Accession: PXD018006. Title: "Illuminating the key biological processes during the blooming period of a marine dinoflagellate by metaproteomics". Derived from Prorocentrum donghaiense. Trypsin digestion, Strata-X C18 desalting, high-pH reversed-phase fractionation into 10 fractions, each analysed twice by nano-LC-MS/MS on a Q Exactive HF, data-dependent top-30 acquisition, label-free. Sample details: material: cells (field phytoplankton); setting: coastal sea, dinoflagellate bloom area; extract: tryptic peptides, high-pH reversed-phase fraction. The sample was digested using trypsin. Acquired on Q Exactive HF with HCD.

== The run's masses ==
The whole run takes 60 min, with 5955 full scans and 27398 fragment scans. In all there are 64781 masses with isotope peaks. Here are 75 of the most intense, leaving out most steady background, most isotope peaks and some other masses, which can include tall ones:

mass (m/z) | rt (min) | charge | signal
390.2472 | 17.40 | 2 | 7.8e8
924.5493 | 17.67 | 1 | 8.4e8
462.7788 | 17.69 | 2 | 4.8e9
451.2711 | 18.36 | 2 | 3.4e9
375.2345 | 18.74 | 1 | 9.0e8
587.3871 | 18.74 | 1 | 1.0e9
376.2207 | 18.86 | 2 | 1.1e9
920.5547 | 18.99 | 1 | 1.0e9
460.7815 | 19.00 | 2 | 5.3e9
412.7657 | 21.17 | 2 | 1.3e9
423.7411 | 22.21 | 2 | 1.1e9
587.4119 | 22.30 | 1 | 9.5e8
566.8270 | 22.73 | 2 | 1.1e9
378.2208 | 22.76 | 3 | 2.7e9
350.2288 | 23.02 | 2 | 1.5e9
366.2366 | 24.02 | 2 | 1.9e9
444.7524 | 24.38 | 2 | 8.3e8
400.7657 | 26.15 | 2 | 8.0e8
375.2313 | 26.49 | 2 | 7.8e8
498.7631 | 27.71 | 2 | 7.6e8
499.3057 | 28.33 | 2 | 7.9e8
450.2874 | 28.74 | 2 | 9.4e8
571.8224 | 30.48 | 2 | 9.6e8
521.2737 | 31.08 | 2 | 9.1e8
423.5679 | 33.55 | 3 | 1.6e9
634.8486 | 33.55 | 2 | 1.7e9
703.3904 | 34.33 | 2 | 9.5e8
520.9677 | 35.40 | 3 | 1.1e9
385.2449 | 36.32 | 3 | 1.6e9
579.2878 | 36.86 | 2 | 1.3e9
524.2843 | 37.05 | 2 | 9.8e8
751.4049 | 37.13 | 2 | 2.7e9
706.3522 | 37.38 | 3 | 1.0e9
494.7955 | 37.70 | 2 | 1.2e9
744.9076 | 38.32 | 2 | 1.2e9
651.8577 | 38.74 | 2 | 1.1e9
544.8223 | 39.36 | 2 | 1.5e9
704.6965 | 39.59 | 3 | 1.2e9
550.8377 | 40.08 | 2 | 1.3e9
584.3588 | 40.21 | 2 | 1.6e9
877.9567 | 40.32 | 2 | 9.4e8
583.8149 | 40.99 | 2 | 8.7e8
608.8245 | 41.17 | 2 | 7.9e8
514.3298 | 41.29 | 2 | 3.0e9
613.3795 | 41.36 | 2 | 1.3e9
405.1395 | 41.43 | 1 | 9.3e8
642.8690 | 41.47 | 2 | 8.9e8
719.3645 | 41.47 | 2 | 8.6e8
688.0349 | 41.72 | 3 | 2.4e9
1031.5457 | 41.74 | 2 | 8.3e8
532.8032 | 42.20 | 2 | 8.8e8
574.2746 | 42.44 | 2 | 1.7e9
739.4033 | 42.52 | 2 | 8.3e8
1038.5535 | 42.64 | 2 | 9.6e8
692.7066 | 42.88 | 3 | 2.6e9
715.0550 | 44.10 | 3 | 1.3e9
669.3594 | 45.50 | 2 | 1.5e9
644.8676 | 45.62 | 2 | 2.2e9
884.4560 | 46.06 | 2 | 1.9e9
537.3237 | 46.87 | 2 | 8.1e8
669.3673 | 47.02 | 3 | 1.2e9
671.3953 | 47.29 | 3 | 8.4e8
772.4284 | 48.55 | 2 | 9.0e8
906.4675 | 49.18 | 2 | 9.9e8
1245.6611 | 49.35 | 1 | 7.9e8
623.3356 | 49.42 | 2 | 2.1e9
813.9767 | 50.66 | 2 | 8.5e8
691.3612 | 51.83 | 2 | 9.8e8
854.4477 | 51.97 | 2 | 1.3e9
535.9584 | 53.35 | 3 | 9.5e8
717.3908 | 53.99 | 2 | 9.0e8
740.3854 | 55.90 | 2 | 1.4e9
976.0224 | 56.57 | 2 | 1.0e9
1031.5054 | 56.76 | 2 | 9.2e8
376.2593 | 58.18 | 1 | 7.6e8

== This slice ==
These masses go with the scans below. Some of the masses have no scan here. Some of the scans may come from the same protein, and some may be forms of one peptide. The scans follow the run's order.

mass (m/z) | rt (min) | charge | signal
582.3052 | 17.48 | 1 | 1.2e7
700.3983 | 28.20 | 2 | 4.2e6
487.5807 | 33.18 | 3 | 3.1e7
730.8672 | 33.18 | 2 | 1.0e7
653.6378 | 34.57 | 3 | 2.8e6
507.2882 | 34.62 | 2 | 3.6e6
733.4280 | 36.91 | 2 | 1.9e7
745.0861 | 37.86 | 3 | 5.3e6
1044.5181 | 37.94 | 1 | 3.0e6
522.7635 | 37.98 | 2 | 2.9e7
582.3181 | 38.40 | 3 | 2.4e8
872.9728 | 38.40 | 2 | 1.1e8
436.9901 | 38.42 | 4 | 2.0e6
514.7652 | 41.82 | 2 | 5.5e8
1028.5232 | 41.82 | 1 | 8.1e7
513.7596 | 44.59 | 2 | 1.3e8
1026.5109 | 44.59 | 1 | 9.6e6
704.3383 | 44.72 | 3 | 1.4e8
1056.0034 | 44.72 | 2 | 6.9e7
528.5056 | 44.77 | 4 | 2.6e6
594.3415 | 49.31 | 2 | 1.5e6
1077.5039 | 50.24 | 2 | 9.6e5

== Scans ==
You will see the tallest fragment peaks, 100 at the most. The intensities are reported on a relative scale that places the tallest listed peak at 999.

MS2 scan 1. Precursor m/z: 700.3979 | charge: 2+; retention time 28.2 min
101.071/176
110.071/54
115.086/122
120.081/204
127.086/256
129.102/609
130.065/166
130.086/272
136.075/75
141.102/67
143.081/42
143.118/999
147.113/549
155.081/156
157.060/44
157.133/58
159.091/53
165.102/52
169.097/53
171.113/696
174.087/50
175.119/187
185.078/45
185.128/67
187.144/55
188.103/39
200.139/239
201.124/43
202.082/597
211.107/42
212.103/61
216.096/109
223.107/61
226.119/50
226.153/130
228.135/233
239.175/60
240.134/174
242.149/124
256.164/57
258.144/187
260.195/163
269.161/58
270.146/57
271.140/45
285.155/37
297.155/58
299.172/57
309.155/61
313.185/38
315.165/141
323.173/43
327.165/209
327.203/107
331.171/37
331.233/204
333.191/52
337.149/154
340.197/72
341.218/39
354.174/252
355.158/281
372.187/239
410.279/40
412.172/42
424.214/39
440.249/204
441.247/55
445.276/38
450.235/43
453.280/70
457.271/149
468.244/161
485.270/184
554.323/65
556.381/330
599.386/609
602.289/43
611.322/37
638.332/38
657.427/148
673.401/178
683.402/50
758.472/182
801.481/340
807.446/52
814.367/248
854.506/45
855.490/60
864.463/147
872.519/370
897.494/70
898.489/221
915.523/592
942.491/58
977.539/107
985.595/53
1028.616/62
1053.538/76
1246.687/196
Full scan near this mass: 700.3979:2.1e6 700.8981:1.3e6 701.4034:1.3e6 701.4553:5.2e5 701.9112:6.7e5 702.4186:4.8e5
Ranking: {"GLSNLNTTPK[+43.0058]AIK": 0.85, "another sequence or form": 0.15}
From: GS catalytic domain-containing protein (PCOR1329_LOCUS14137, A0ABN9QTQ1, Prorocentrum cordatum)
Annotation: 143.12 a2 | 171.11 b2 | 129.10 y1-H2O | 599.39 y5 | 202.08 internal SN | 915.52 y8 | 147.11 y1 | 801.48 y7 | 355.16 b4-NH3 | 130.09 y1-NH3 | 354.17 b4-H2O | 200.14 internal NL-CO | 372.19 b4 | 228.14 internal NL | 898.49 y8-NH3 | 331.23 y3 | 258.14 b3 | 485.27 b5 | 240.13 b3-H2O | 260.20 y2 | 468.24 b5-NH3 | 315.17 internal LSN | 216.10 internal NT | 340.20 internal PK[+43.0058]A | 453.28 internal PK[+43.0058]AI | 185.13 internal AI | 1028.62 y9 | 297.16 internal LSN-H2O | 157.13 internal AI-CO | 269.16 internal PK[+43.0058] | 441.25 internal TPK[+43.0058]A | 683.40 y6-NH3 | 174.09 internal SN-CO | 201.12 internal LS | 188.10 internal NT-CO

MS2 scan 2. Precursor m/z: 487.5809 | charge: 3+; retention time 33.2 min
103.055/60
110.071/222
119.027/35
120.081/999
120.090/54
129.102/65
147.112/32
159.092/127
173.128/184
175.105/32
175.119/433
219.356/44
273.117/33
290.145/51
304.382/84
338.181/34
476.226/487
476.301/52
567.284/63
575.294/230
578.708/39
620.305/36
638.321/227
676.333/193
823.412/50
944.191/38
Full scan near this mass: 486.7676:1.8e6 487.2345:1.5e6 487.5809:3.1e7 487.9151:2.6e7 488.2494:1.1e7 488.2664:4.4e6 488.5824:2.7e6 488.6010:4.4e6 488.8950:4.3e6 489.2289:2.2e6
Ranking: {"VTHSAAAFTVWDR": 0.99}
From: GS catalytic domain-containing protein (PCOR1329_LOCUS14137, A0ABN9QTQ1, Prorocentrum cordatum)
Annotation: 120.08 imm F | 476.23 y3 | 175.12 y1 | 575.29 y4 | 638.32 b7 | 110.07 imm H | 676.33 y5 | 173.13 a2 | 159.09 imm W | 567.28 b6 | 290.15 y2 | 823.41 y6 | 620.31 b7-H2O | 338.18 b3 | 273.12 y2-NH3

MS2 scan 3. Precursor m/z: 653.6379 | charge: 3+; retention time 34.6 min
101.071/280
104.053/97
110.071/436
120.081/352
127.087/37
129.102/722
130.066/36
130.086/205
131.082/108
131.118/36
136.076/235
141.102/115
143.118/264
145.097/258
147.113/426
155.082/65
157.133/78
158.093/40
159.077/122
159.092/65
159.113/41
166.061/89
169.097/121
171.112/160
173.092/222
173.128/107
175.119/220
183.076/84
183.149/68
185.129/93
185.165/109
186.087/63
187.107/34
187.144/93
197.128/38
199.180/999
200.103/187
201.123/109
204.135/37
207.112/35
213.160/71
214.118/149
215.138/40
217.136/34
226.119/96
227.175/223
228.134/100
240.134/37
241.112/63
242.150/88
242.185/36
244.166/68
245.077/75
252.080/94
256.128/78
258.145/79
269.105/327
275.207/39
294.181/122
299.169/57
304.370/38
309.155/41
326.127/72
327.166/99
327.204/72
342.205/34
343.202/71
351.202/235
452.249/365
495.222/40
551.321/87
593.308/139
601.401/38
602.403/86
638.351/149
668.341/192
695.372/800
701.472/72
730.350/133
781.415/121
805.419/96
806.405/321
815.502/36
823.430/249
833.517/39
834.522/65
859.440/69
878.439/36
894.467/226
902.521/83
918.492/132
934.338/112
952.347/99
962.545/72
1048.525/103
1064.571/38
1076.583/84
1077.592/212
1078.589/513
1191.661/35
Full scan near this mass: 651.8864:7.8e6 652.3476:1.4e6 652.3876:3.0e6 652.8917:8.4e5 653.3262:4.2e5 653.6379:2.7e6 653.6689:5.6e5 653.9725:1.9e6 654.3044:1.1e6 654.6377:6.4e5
Ranking: unidentified

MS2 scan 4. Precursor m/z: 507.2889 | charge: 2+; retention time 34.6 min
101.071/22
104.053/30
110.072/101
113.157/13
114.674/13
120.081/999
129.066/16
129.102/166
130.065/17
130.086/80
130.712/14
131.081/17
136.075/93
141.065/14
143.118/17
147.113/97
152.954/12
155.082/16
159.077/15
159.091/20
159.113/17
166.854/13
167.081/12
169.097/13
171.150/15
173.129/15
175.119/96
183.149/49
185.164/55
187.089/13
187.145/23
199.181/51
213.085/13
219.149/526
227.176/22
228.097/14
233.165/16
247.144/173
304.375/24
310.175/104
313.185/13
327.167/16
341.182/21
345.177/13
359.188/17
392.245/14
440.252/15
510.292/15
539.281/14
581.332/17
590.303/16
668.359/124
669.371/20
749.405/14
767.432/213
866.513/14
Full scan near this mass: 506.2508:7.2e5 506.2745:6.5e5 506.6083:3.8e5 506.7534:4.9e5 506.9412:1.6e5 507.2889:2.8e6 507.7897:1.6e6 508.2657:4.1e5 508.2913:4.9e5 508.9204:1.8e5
Ranking: {"FVVSASLYK": 0.99}
From: GS catalytic domain-containing protein (PCOR1329_LOCUS14137, A0ABN9QTQ1, Prorocentrum cordatum)
Annotation: 120.08 imm F | 219.15 a2 | 767.43 y7 | 247.14 b2 | 129.10 y1-H2O | 668.36 y6 | 310.18 y2 | 147.11 y1 | 136.08 imm Y | 130.09 y1-NH3 | 131.08 internal SA-CO | 581.33 y5 | 510.29 y4 | 159.08 internal SA | 866.51 y8 | 141.07 internal SA-H2O | 345.18 internal VSAS

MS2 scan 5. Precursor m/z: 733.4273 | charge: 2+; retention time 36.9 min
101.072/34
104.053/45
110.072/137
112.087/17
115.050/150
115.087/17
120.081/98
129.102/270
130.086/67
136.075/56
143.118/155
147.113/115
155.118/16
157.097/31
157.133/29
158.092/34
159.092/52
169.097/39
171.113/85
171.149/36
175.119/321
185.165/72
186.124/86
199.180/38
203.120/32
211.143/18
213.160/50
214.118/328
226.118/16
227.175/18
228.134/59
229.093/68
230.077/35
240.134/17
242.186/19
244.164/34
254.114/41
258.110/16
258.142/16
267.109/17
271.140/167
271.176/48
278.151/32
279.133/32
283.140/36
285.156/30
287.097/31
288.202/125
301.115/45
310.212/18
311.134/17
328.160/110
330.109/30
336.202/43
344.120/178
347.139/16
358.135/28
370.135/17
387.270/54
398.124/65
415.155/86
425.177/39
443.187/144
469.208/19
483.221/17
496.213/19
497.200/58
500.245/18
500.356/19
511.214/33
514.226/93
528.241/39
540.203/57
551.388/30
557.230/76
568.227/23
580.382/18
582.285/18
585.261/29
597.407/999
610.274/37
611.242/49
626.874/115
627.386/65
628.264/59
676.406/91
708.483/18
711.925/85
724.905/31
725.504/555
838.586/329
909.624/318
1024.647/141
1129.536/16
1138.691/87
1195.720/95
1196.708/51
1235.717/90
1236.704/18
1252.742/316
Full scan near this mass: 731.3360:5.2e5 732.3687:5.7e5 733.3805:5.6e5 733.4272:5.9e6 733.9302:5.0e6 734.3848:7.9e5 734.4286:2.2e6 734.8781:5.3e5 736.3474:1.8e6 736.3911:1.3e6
Ranking: {"[+43.0058]-AVGGNDAIKPLVIR": 0.85, "another sequence or form": 0.15}
From: Succinate--CoA ligase [ADP-forming] subunit beta, mitochondrial (PCOR1329_LOCUS61974, A0ABN9VWU7, Prorocentrum cordatum)
Annotation: 597.41 y5 | 725.50 y6 | 838.59 y7 | 214.12 b2 | 175.12 y1 | 909.62 y8 | 1252.74 y12 | 129.10 internal VG-CO | 344.12 internal GGND | 271.14 b3 | 115.05 b1 | 1024.65 y9 | 288.20 y2 | 626.87 y12²⁺ | 328.16 b4 | 1195.72 y11 | 676.41 y13²⁺ | 1235.72 y12-NH3 | 1138.69 y10 | 186.12 a2 | 557.23 b6 | 185.17 internal LV-CO | 229.09 internal GGN | 628.26 b7 | 540.20 b6-NH3 | 387.27 y3 | 213.16 internal LV | 611.24 b7-NH3 | 271.18 y2-NH3 | 301.12 internal NDA | 425.18 b5-NH3 | 230.08 internal ND | 158.09 y1-NH3 | 157.10 internal VG | 287.10 internal GND | 358.14 internal GNDA | 242.19 internal IK | 500.36 y4 | 708.48 y6-NH3 | 580.38 y5-NH3 | 211.14 internal PL | 310.21 internal PLV | 112.09 imm R-NH3

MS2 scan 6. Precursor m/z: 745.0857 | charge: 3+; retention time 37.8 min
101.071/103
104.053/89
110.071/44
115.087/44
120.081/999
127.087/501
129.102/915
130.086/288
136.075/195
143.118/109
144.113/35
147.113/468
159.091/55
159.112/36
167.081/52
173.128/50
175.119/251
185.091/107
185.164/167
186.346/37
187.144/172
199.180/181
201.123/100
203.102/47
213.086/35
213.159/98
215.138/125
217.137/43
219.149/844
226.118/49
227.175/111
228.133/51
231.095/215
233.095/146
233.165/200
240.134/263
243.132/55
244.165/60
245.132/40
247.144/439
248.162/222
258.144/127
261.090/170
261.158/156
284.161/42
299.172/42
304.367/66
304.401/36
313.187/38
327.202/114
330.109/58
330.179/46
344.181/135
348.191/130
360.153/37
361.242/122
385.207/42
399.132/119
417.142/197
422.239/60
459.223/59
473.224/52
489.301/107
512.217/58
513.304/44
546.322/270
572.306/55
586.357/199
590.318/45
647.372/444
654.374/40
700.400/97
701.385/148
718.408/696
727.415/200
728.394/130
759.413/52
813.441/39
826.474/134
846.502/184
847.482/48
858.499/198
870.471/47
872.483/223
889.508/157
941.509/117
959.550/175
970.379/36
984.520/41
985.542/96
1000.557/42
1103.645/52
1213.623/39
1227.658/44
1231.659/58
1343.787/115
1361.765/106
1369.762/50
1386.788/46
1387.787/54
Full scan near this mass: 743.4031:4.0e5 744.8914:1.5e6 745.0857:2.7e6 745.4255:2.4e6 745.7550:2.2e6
Ranking: {"VFTELEKPSVTIK[+43.0058]ATGGALTK": 0.90}
From: DNA/RNA-binding protein Alba-like domain-containing protein (PCOR1329_LOCUS14942, A0ABN9QU43, Prorocentrum cordatum)
Annotation: 120.08 imm F | 129.10 y1-H2O | 219.15 a2 | 718.41 y8 | 147.11 y1 | 647.37 y7 | 247.14 b2 | 130.09 y1-NH3 | 546.32 y6 | 240.13 internal EK-H2O | 872.48 y9-NH3 | 248.16 y2 | 231.10 internal TE | 187.14 internal TI-CO | 889.51 y9 | 701.39 y8-NH3 | 344.18 internal TEL | 348.19 b3 | 258.14 internal EK | 215.14 internal TI | 361.24 y3 | 489.30 y5 | 185.09 internal PS | 201.12 internal VT | 700.40 y8-H2O | 985.54 y19-NH3²⁺ | 459.22 b4-H2O | 1231.66 b11 | 572.31 b5-H2O | 243.13 internal EL | 1387.79 y14 13C | 167.08 internal PS-H2O | 473.22 internal TELE | 1103.65 y11 | 1369.76 y14-NH3 | 173.13 internal VT-CO | 203.10 internal TE-CO | 330.18 b3-H2O | 1386.79 y14 | 590.32 b5 | 284.16 internal PSV | 299.17 internal GGAL | 385.21 internal PSVT | 313.19 internal KPS | 213.09 internal TE-H2O

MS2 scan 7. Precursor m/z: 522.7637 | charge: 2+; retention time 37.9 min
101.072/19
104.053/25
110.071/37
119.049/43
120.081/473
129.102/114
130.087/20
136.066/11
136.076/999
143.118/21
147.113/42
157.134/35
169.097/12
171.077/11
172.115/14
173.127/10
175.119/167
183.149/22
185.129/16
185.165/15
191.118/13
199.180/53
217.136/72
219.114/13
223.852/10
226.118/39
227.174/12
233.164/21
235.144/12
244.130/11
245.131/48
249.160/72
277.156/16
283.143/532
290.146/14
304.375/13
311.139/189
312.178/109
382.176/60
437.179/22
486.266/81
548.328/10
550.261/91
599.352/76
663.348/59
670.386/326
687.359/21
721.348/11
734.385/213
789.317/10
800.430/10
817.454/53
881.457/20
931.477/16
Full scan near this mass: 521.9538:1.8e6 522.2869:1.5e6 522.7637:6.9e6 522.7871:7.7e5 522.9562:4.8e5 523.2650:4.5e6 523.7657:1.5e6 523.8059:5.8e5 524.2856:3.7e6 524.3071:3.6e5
Ranking: {"YFAILM[+15.9949]DR": 0.99}
From: Succinate--CoA ligase [ADP-forming] subunit beta, mitochondrial (PCOR1329_LOCUS61974, A0ABN9VWU7, Prorocentrum cordatum)
Annotation: 136.08 imm Y | 283.14 a2 | 120.08 imm F | 670.39 y6-CH4SO | 734.39 y6 | 311.14 b2 | 175.12 y1 | 550.26 y4 | 486.27 y4-CH4SO | 599.35 y5-CH4SO | 382.18 b3 | 663.35 y5 | 199.18 internal IL-CO | 817.45 y7-CH4SO | 157.13 internal AI-CO | 104.05 imm M | 437.18 y3 | 881.46 y7 | 185.13 internal AI | 290.15 y2 | 219.11 internal FA | 191.12 internal FA-CO | 227.17 internal IL

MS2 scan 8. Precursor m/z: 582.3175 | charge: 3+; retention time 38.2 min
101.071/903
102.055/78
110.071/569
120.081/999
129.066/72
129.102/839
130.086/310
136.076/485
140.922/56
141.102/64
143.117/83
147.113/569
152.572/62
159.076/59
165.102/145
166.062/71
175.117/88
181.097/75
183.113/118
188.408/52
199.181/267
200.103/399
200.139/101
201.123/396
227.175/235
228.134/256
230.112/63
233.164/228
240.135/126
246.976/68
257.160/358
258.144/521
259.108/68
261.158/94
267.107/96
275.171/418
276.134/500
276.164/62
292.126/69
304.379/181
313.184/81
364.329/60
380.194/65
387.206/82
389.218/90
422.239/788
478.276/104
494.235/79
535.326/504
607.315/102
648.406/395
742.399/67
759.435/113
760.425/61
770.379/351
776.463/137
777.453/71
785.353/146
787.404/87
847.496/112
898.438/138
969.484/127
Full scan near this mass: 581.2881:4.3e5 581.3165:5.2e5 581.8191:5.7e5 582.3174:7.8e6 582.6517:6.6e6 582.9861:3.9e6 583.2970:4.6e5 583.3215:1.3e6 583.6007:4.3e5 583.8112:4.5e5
Ranking: {"LNLHEYQAQIIFQK": 0.99}
From: Succinate--CoA ligase [ADP-forming] subunit beta, mitochondrial (PCOR1329_LOCUS61974, A0ABN9VWU7, Prorocentrum cordatum)
Annotation: 120.08 imm F | 101.07 imm Q | 129.10 y1-H2O | 422.24 y3 | 147.11 y1 | 110.07 imm H | 258.14 y2-NH3 | 535.33 y4 | 276.13 internal FQ | 136.08 imm Y | 275.17 y2 | 200.10 internal QA | 648.41 y5 | 257.16 y2-H2O | 770.38 b6 | 130.09 y1-NH3 | 199.18 internal II-CO | 228.13 b2 | 227.18 internal II | 233.16 internal IF-CO | 898.44 b7 | 776.46 y6 | 969.48 b8 | 759.44 y6-NH3 | 847.50 y7 | 478.28 b4 | 607.32 b5 | 200.14 a2 | 267.11 internal HE | 261.16 internal IF | 389.22 internal IFQ | 313.18 internal AQI | 494.24 internal NLHE | 102.06 imm E | 292.13 internal YQ | 380.19 internal LHE

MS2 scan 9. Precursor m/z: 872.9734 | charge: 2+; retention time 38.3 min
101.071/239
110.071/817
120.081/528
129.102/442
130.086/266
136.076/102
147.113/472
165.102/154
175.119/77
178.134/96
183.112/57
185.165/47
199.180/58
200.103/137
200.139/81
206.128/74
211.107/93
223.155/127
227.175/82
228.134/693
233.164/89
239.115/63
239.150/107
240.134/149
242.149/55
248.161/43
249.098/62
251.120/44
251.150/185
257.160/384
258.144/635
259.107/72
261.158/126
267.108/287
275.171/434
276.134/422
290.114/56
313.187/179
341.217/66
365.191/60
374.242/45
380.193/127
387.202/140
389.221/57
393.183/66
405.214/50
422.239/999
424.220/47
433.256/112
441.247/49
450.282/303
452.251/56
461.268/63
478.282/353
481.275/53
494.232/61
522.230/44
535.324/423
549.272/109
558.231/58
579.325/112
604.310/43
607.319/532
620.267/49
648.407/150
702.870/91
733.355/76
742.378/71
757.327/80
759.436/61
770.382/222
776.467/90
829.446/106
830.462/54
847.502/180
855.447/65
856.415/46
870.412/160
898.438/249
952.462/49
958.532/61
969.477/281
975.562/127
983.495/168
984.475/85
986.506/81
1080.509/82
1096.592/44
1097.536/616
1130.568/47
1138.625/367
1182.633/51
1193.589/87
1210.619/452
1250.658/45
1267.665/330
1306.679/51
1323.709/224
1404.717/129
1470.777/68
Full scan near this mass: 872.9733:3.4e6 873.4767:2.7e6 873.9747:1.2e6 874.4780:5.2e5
Same neutral mass as scan 8, in a different charge state and at about the same time. Shared peaks include scan 8's b8, y1, y2, y3, y4, y5, y6 and y7.
Ranking: {"LNLHEYQAQIIFQK": 0.99}
From: Succinate--CoA ligase [ADP-forming] subunit beta, mitochondrial (PCOR1329_LOCUS61974, A0ABN9VWU7, Prorocentrum cordatum)
Annotation: 422.24 y3 | 110.07 imm H | 228.13 b2 | 258.14 y2-NH3 | 1097.54 b9 | 607.32 b5 | 120.08 imm F | 147.11 y1 | 1210.62 b10 | 129.10 y1-H2O | 275.17 y2 | 535.32 y4 | 276.13 internal FQ | 257.16 y2-H2O | 1138.63 y9 | 1267.67 y10 | 267.11 internal HE | 969.48 b8 | 130.09 y1-NH3 | 898.44 b7 | 101.07 imm Q | 1323.71 b11 | 770.38 b6 | 251.15 internal LH | 847.50 y7 | 313.19 internal AQI | 648.41 y5 | 200.10 internal QA | 1404.72 y11 | 975.56 y8 | 380.19 internal LHE | 223.16 internal LH-CO | 261.16 internal IF | 579.33 a5 | 549.27 b9²⁺ | 136.08 imm Y | 211.11 b2-NH3 | 702.87 y11²⁺ | 776.47 y6 | 233.16 internal IF-CO | 1193.59 b10-NH3 | 227.18 internal II | 1080.51 b9-NH3 | 200.14 a2 | 1470.78 b12 | 341.22 b3 | 239.12 internal HE-CO | 249.10 internal HE-H2O | 958.53 y8-NH3 | 759.44 y6-NH3 | 494.23 internal NLHE | 365.19 internal NLH | 199.18 internal II-CO | 558.23 internal HEYQ | 389.22 internal IFQ | 242.15 internal QI | 1306.68 b11-NH3 | 1182.63 a10 | 405.21 y3-NH3 | 441.25 internal QAQI | 374.24 internal IIF

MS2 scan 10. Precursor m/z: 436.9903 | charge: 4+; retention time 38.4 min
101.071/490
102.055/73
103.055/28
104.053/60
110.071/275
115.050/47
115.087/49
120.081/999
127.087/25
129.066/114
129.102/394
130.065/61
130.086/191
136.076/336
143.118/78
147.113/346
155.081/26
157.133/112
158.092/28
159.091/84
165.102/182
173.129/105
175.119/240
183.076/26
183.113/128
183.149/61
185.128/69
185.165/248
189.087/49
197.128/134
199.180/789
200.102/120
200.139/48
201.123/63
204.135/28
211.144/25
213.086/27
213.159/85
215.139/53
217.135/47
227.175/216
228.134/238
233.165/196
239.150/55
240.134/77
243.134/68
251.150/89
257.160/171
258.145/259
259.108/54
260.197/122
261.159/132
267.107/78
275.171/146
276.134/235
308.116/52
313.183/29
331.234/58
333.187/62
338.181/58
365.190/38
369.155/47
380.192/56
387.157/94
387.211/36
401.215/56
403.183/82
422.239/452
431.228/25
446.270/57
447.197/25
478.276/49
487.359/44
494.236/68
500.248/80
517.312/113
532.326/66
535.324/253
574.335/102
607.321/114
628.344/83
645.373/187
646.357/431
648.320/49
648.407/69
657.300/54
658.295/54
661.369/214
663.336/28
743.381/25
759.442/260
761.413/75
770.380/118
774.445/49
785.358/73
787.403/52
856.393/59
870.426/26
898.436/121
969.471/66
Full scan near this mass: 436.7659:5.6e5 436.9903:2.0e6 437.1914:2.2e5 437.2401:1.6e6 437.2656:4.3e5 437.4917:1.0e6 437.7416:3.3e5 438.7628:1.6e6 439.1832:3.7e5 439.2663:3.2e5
The same neutral mass as scan 9, at another charge and at about the same time. Shared peaks include that scan's b6, b7, b8, y1, y2, y3, y4 and y5.
Ranking: {"LNLHEYQAQIIFQK": 0.99}
From: Succinate--CoA ligase [ADP-forming] subunit beta, mitochondrial (PCOR1329_LOCUS61974, A0ABN9VWU7, Prorocentrum cordatum)
Annotation: 120.08 imm F | 101.07 imm Q | 422.24 y3 | 129.10 y1-H2O | 147.11 y1 | 136.08 imm Y | 110.07 imm H | 759.44 y6-NH3 | 258.15 y2-NH3 | 535.32 y4 | 228.13 b2 | 130.09 y1-NH3 | 257.16 y2-H2O | 275.17 y2 | 898.44 b7 | 770.38 b6 | 607.32 b5 | 517.31 y4-H2O | 102.06 imm E | 648.41 y5 | 494.24 internal NLHE | 969.47 b8 | 380.19 internal LHE | 478.28 b4 | 200.14 a2 | 365.19 internal NLH

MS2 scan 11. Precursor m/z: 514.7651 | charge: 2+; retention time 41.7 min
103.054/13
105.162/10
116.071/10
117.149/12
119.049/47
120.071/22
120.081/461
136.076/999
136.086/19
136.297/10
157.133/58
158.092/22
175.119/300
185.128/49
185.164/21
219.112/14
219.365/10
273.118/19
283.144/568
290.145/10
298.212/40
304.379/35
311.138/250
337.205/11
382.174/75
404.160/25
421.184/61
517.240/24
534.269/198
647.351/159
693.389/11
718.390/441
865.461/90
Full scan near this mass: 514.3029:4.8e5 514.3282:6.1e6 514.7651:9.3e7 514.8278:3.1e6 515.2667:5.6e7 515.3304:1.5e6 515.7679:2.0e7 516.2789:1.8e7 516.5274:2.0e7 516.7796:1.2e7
Compared with scan 7, the neutral mass is about 16.00 Da lighter. The peaks in common include that scan's b2, b3, y1 and y2. Shifted by that mass: that scan's y3 to 421.18, y4 to 534.27, y5 to 647.35, y6 to 718.39, y7 to 865.46.
Ranking: {"YFAILMDR": 0.99}
From: Succinate--CoA ligase [ADP-forming] subunit beta, mitochondrial (PCOR1329_LOCUS61974, A0ABN9VWU7, Prorocentrum cordatum)
Annotation: 136.08 imm Y | 283.14 a2 | 120.08 imm F | 718.39 y6 | 175.12 y1 | 311.14 b2 | 534.27 y4 | 647.35 y5 | 865.46 y7 | 382.17 b3 | 421.18 y3 | 157.13 internal AI-CO | 185.13 internal AI | 298.21 internal AIL | 404.16 y3-NH3 | 517.24 y4-NH3 | 158.09 y1-NH3 | 273.12 y2-NH3 | 219.11 internal FA | 290.15 y2

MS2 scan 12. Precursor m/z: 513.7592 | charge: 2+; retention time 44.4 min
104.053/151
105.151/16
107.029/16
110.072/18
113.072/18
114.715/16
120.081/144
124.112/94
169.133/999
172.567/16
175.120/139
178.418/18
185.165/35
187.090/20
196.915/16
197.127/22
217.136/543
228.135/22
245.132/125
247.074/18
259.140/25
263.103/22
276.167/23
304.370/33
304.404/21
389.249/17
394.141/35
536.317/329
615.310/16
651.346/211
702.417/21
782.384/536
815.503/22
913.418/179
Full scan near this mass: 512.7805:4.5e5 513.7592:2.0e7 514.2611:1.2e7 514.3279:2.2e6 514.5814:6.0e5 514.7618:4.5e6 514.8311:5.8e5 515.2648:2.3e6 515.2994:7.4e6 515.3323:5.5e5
Ranking: {"LMMDFLTR": 0.99}
From: Large ribosomal subunit protein uL5 C-terminal domain-containing protein (PCOR1329_LOCUS7467, A0ABN9PZN8, Prorocentrum cordatum)
Annotation: 217.14 a2 | 782.38 y6 | 536.32 y4 | 651.35 y5 | 913.42 y7 | 104.05 imm M | 120.08 imm F | 175.12 y1 | 245.13 b2 | 394.14 internal MDF | 259.14 y2-NH3 | 276.17 y2 | 263.10 internal DF | 247.07 internal MD | 389.25 y3

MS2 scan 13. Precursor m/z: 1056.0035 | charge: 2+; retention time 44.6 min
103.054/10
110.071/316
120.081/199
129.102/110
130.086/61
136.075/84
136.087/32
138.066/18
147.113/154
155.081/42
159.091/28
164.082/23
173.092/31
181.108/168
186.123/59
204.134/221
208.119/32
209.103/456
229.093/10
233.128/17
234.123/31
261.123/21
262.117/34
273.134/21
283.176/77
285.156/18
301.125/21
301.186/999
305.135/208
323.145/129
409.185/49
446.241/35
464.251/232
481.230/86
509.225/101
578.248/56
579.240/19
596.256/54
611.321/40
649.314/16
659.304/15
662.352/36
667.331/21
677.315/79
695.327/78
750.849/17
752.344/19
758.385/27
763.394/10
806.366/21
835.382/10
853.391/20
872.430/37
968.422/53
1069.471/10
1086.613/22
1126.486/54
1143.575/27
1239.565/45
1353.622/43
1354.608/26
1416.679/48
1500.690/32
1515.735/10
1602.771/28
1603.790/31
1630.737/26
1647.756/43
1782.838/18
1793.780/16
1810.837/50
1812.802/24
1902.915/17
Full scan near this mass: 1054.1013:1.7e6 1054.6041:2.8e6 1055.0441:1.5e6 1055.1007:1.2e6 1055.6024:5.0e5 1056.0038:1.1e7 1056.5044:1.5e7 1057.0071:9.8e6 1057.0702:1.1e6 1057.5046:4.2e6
Ranking: {"HANWSVGTDTGINFFYPGK": 0.99}
From: GS catalytic domain-containing protein (PCOR1329_LOCUS14137, A0ABN9QTQ1, Prorocentrum cordatum)
Annotation: 301.19 y3 | 209.10 b2 | 110.07 imm H | 464.25 y4 | 204.13 y2 | 305.14 b3-H2O | 120.08 imm F | 181.11 a2 | 147.11 y1 | 323.15 b3 | 129.10 y1-H2O | 509.23 b4 | 481.23 a4 | 136.08 imm Y | 677.32 b13²⁺ | 695.33 b6 | 283.18 y3-H2O | 130.09 y1-NH3 | 186.12 y2-H2O | 578.25 b5-H2O | 596.26 b5 | 1126.49 b11 | 968.42 b9 | 1810.84 b16 | 409.19 internal NFF | 1416.68 y13 | 1239.57 b12 | 1353.62 b13 | 1647.76 b15 | 155.08 internal PG | 611.32 y5 | 872.43 y7 | 446.24 y4-H2O | 262.12 internal NF | 1500.69 b14 | 234.12 internal NF-CO | 159.09 imm W | 1602.77 y15 | 1143.58 y10 | 758.39 y6 | 1630.74 b15-NH3 | 261.12 internal YP | 667.33 a6 | 853.39 b8 | 752.34 b7 | 579.24 b5-NH3 | 285.16 internal GIN | 750.85 b14²⁺ | 233.13 internal YP-CO | 1902.92 y17 | 1793.78 b16-NH3 | 1069.47 b10 | 1515.74 y14 | 835.38 b8-H2O

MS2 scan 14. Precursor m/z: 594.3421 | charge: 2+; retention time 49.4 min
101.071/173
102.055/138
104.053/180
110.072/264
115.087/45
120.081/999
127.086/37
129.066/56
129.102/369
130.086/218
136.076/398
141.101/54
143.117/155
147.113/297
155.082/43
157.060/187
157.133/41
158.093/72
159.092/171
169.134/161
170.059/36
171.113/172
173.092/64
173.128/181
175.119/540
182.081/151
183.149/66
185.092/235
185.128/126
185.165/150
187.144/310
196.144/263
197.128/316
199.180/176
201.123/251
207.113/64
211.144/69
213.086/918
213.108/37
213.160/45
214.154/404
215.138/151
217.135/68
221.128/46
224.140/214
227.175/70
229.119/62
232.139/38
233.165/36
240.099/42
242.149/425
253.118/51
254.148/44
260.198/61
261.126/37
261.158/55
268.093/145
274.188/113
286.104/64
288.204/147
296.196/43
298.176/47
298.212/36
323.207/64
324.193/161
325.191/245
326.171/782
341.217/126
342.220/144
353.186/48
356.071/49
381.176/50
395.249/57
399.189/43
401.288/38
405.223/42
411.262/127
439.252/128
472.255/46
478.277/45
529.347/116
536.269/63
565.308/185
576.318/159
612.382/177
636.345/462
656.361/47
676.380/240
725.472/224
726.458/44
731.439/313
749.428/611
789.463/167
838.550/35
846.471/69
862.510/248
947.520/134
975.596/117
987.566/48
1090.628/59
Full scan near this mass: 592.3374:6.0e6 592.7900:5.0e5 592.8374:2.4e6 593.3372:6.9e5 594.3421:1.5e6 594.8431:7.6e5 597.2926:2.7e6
Ranking: {"PDLILASFVGR": 0.99}
From: Starch synthase catalytic domain-containing protein (PCOR1329_LOCUS57041, A0ABN9VEB3, Prorocentrum cordatum)
Annotation: 120.08 imm F | 213.09 b2 | 326.17 b3 | 749.43 y7 | 175.12 y1 | 636.35 y6 | 862.51 y8 | 185.09 a2 | 565.31 y5 | 439.25 b4 | 411.26 a4 | 975.60 y9 | 158.09 y1-NH3 | 1090.63 y10 | 298.18 a3 | 478.28 y4 | 232.14 y2 | 298.21 internal ILA

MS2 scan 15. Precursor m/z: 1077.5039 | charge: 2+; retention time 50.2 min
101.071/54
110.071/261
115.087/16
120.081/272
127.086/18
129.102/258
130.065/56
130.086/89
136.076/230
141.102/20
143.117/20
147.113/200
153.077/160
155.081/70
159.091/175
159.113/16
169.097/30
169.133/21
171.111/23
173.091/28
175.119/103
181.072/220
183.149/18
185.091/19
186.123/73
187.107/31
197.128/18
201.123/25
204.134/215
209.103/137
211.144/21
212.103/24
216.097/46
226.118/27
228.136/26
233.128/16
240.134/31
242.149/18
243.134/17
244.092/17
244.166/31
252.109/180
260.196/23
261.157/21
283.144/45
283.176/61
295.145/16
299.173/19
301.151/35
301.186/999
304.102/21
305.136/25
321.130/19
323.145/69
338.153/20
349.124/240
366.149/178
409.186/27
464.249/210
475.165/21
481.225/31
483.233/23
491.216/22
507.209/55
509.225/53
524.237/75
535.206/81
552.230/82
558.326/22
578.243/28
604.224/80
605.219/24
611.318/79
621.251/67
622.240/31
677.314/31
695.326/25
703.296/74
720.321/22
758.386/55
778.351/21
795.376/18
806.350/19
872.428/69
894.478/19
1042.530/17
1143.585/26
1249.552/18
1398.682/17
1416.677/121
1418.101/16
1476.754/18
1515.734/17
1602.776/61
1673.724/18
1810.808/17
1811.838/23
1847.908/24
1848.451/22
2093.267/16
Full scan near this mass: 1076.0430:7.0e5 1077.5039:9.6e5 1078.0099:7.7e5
Against scan 13, the neutral mass is about 43.00 Da heavier. Shared peaks include scan 13's y4, y5, y6, y7, y10, y13, y14 and y15. Moved by the same mass: that scan's b2 to 252.11, b3 to 366.15, b4 to 552.23.
Ranking: {"[+43.0058]-HANWSVGTDTGINFFYPGK": 0.90}
From: GS catalytic domain-containing protein (PCOR1329_LOCUS14137, A0ABN9QTQ1, Prorocentrum cordatum)
Annotation: 301.19 y3 | 120.08 imm F | 110.07 imm H | 129.10 y1-H2O | 349.12 b3-NH3 | 136.08 imm Y | 181.07 b1 | 204.13 y2 | 464.25 y4 | 147.11 y1 | 252.11 b2 | 366.15 b3 | 159.09 imm W | 153.08 a1 | 1416.68 y13 | 130.09 y1-NH3 | 552.23 b4 | 535.21 b4-NH3 | 611.32 y5 | 524.24 a4 | 186.12 y2-H2O | 155.08 internal PG | 872.43 y7 | 621.25 b5-H2O | 1602.78 y15 | 283.18 y3-H2O | 758.39 y6 | 622.24 b5-NH3 | 187.11 y2-NH3 | 409.19 internal NFF | 228.14 internal IN | 1143.59 y10 | 171.11 internal GI | 720.32 b6-H2O | 143.12 internal GI-CO | 338.15 a3 | 1673.72 b15-NH3 | 127.09 internal PG-CO | 1515.73 y14 | 1042.53 y9 | 295.15 internal FF

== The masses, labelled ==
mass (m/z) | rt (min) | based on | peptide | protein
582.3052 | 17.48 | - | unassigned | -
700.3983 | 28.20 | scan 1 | GLSNLNTTPK[+43.0058]AIK | GS catalytic domain-containing protein (A0ABN9QTQ1)
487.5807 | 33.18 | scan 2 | VTHSAAAFTVWDR | GS catalytic domain-containing protein (A0ABN9QTQ1)
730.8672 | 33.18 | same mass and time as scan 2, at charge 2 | VTHSAAAFTVWDR | GS catalytic domain-containing protein (A0ABN9QTQ1)
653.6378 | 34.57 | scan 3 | unassigned | -
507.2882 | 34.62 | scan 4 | FVVSASLYK | GS catalytic domain-containing protein (A0ABN9QTQ1)
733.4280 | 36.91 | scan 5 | [+43.0058]-AVGGNDAIKPLVIR | Succinate--CoA ligase [ADP-forming] subunit beta, mitochondrial (A0ABN9VWU7)
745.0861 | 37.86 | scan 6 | VFTELEKPSVTIK[+43.0058]ATGGALTK | DNA/RNA-binding protein Alba-like domain-containing protein (A0ABN9QU43)
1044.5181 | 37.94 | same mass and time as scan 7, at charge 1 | YFAILM[+15.9949]DR | Succinate--CoA ligase [ADP-forming] subunit beta, mitochondrial (A0ABN9VWU7)
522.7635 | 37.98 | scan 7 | YFAILM[+15.9949]DR | Succinate--CoA ligase [ADP-forming] subunit beta, mitochondrial (A0ABN9VWU7)
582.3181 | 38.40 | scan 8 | LNLHEYQAQIIFQK | Succinate--CoA ligase [ADP-forming] subunit beta, mitochondrial (A0ABN9VWU7)
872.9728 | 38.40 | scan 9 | LNLHEYQAQIIFQK | Succinate--CoA ligase [ADP-forming] subunit beta, mitochondrial (A0ABN9VWU7)
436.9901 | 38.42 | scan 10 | LNLHEYQAQIIFQK | Succinate--CoA ligase [ADP-forming] subunit beta, mitochondrial (A0ABN9VWU7)
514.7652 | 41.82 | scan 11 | YFAILMDR | Succinate--CoA ligase [ADP-forming] subunit beta, mitochondrial (A0ABN9VWU7)
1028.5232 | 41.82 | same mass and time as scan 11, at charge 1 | YFAILMDR | Succinate--CoA ligase [ADP-forming] subunit beta, mitochondrial (A0ABN9VWU7)
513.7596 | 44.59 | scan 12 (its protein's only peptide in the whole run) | LMMDFLTR | Large ribosomal subunit protein uL5 C-terminal domain-containing protein (A0ABN9PZN8) (rests on one peptide)
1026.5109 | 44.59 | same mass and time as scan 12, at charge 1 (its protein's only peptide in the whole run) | LMMDFLTR | Large ribosomal subunit protein uL5 C-terminal domain-containing protein (A0ABN9PZN8) (rests on one peptide)
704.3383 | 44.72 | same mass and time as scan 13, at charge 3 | HANWSVGTDTGINFFYPGK | GS catalytic domain-containing protein (A0ABN9QTQ1)
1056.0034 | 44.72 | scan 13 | HANWSVGTDTGINFFYPGK | GS catalytic domain-containing protein (A0ABN9QTQ1)
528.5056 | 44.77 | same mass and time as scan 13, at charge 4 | HANWSVGTDTGINFFYPGK | GS catalytic domain-containing protein (A0ABN9QTQ1)
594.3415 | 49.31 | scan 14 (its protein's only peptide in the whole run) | PDLILASFVGR | Starch synthase catalytic domain-containing protein (A0ABN9VEB3) (rests on one peptide)
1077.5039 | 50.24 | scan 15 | [+43.0058]-HANWSVGTDTGINFFYPGK | GS catalytic domain-containing protein (A0ABN9QTQ1)

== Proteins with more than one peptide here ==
- Scans 1, 2, 4, 13 and 15: 4 peptides of GS catalytic domain-containing protein (PCOR1329_LOCUS14137, A0ABN9QTQ1, Prorocentrum cordatum). These scans cover residues 213-225, 294-302, 417-435 and 577-589 of its 735 residues.
- Scans 5, 7, 8, 9, 10 and 11: 3 peptides of Succinate--CoA ligase [ADP-forming] subunit beta, mitochondrial (PCOR1329_LOCUS61974, A0ABN9VWU7, Prorocentrum cordatum). These scans cover residues 32-45, 147-154 and 376-389 of its 428 residues.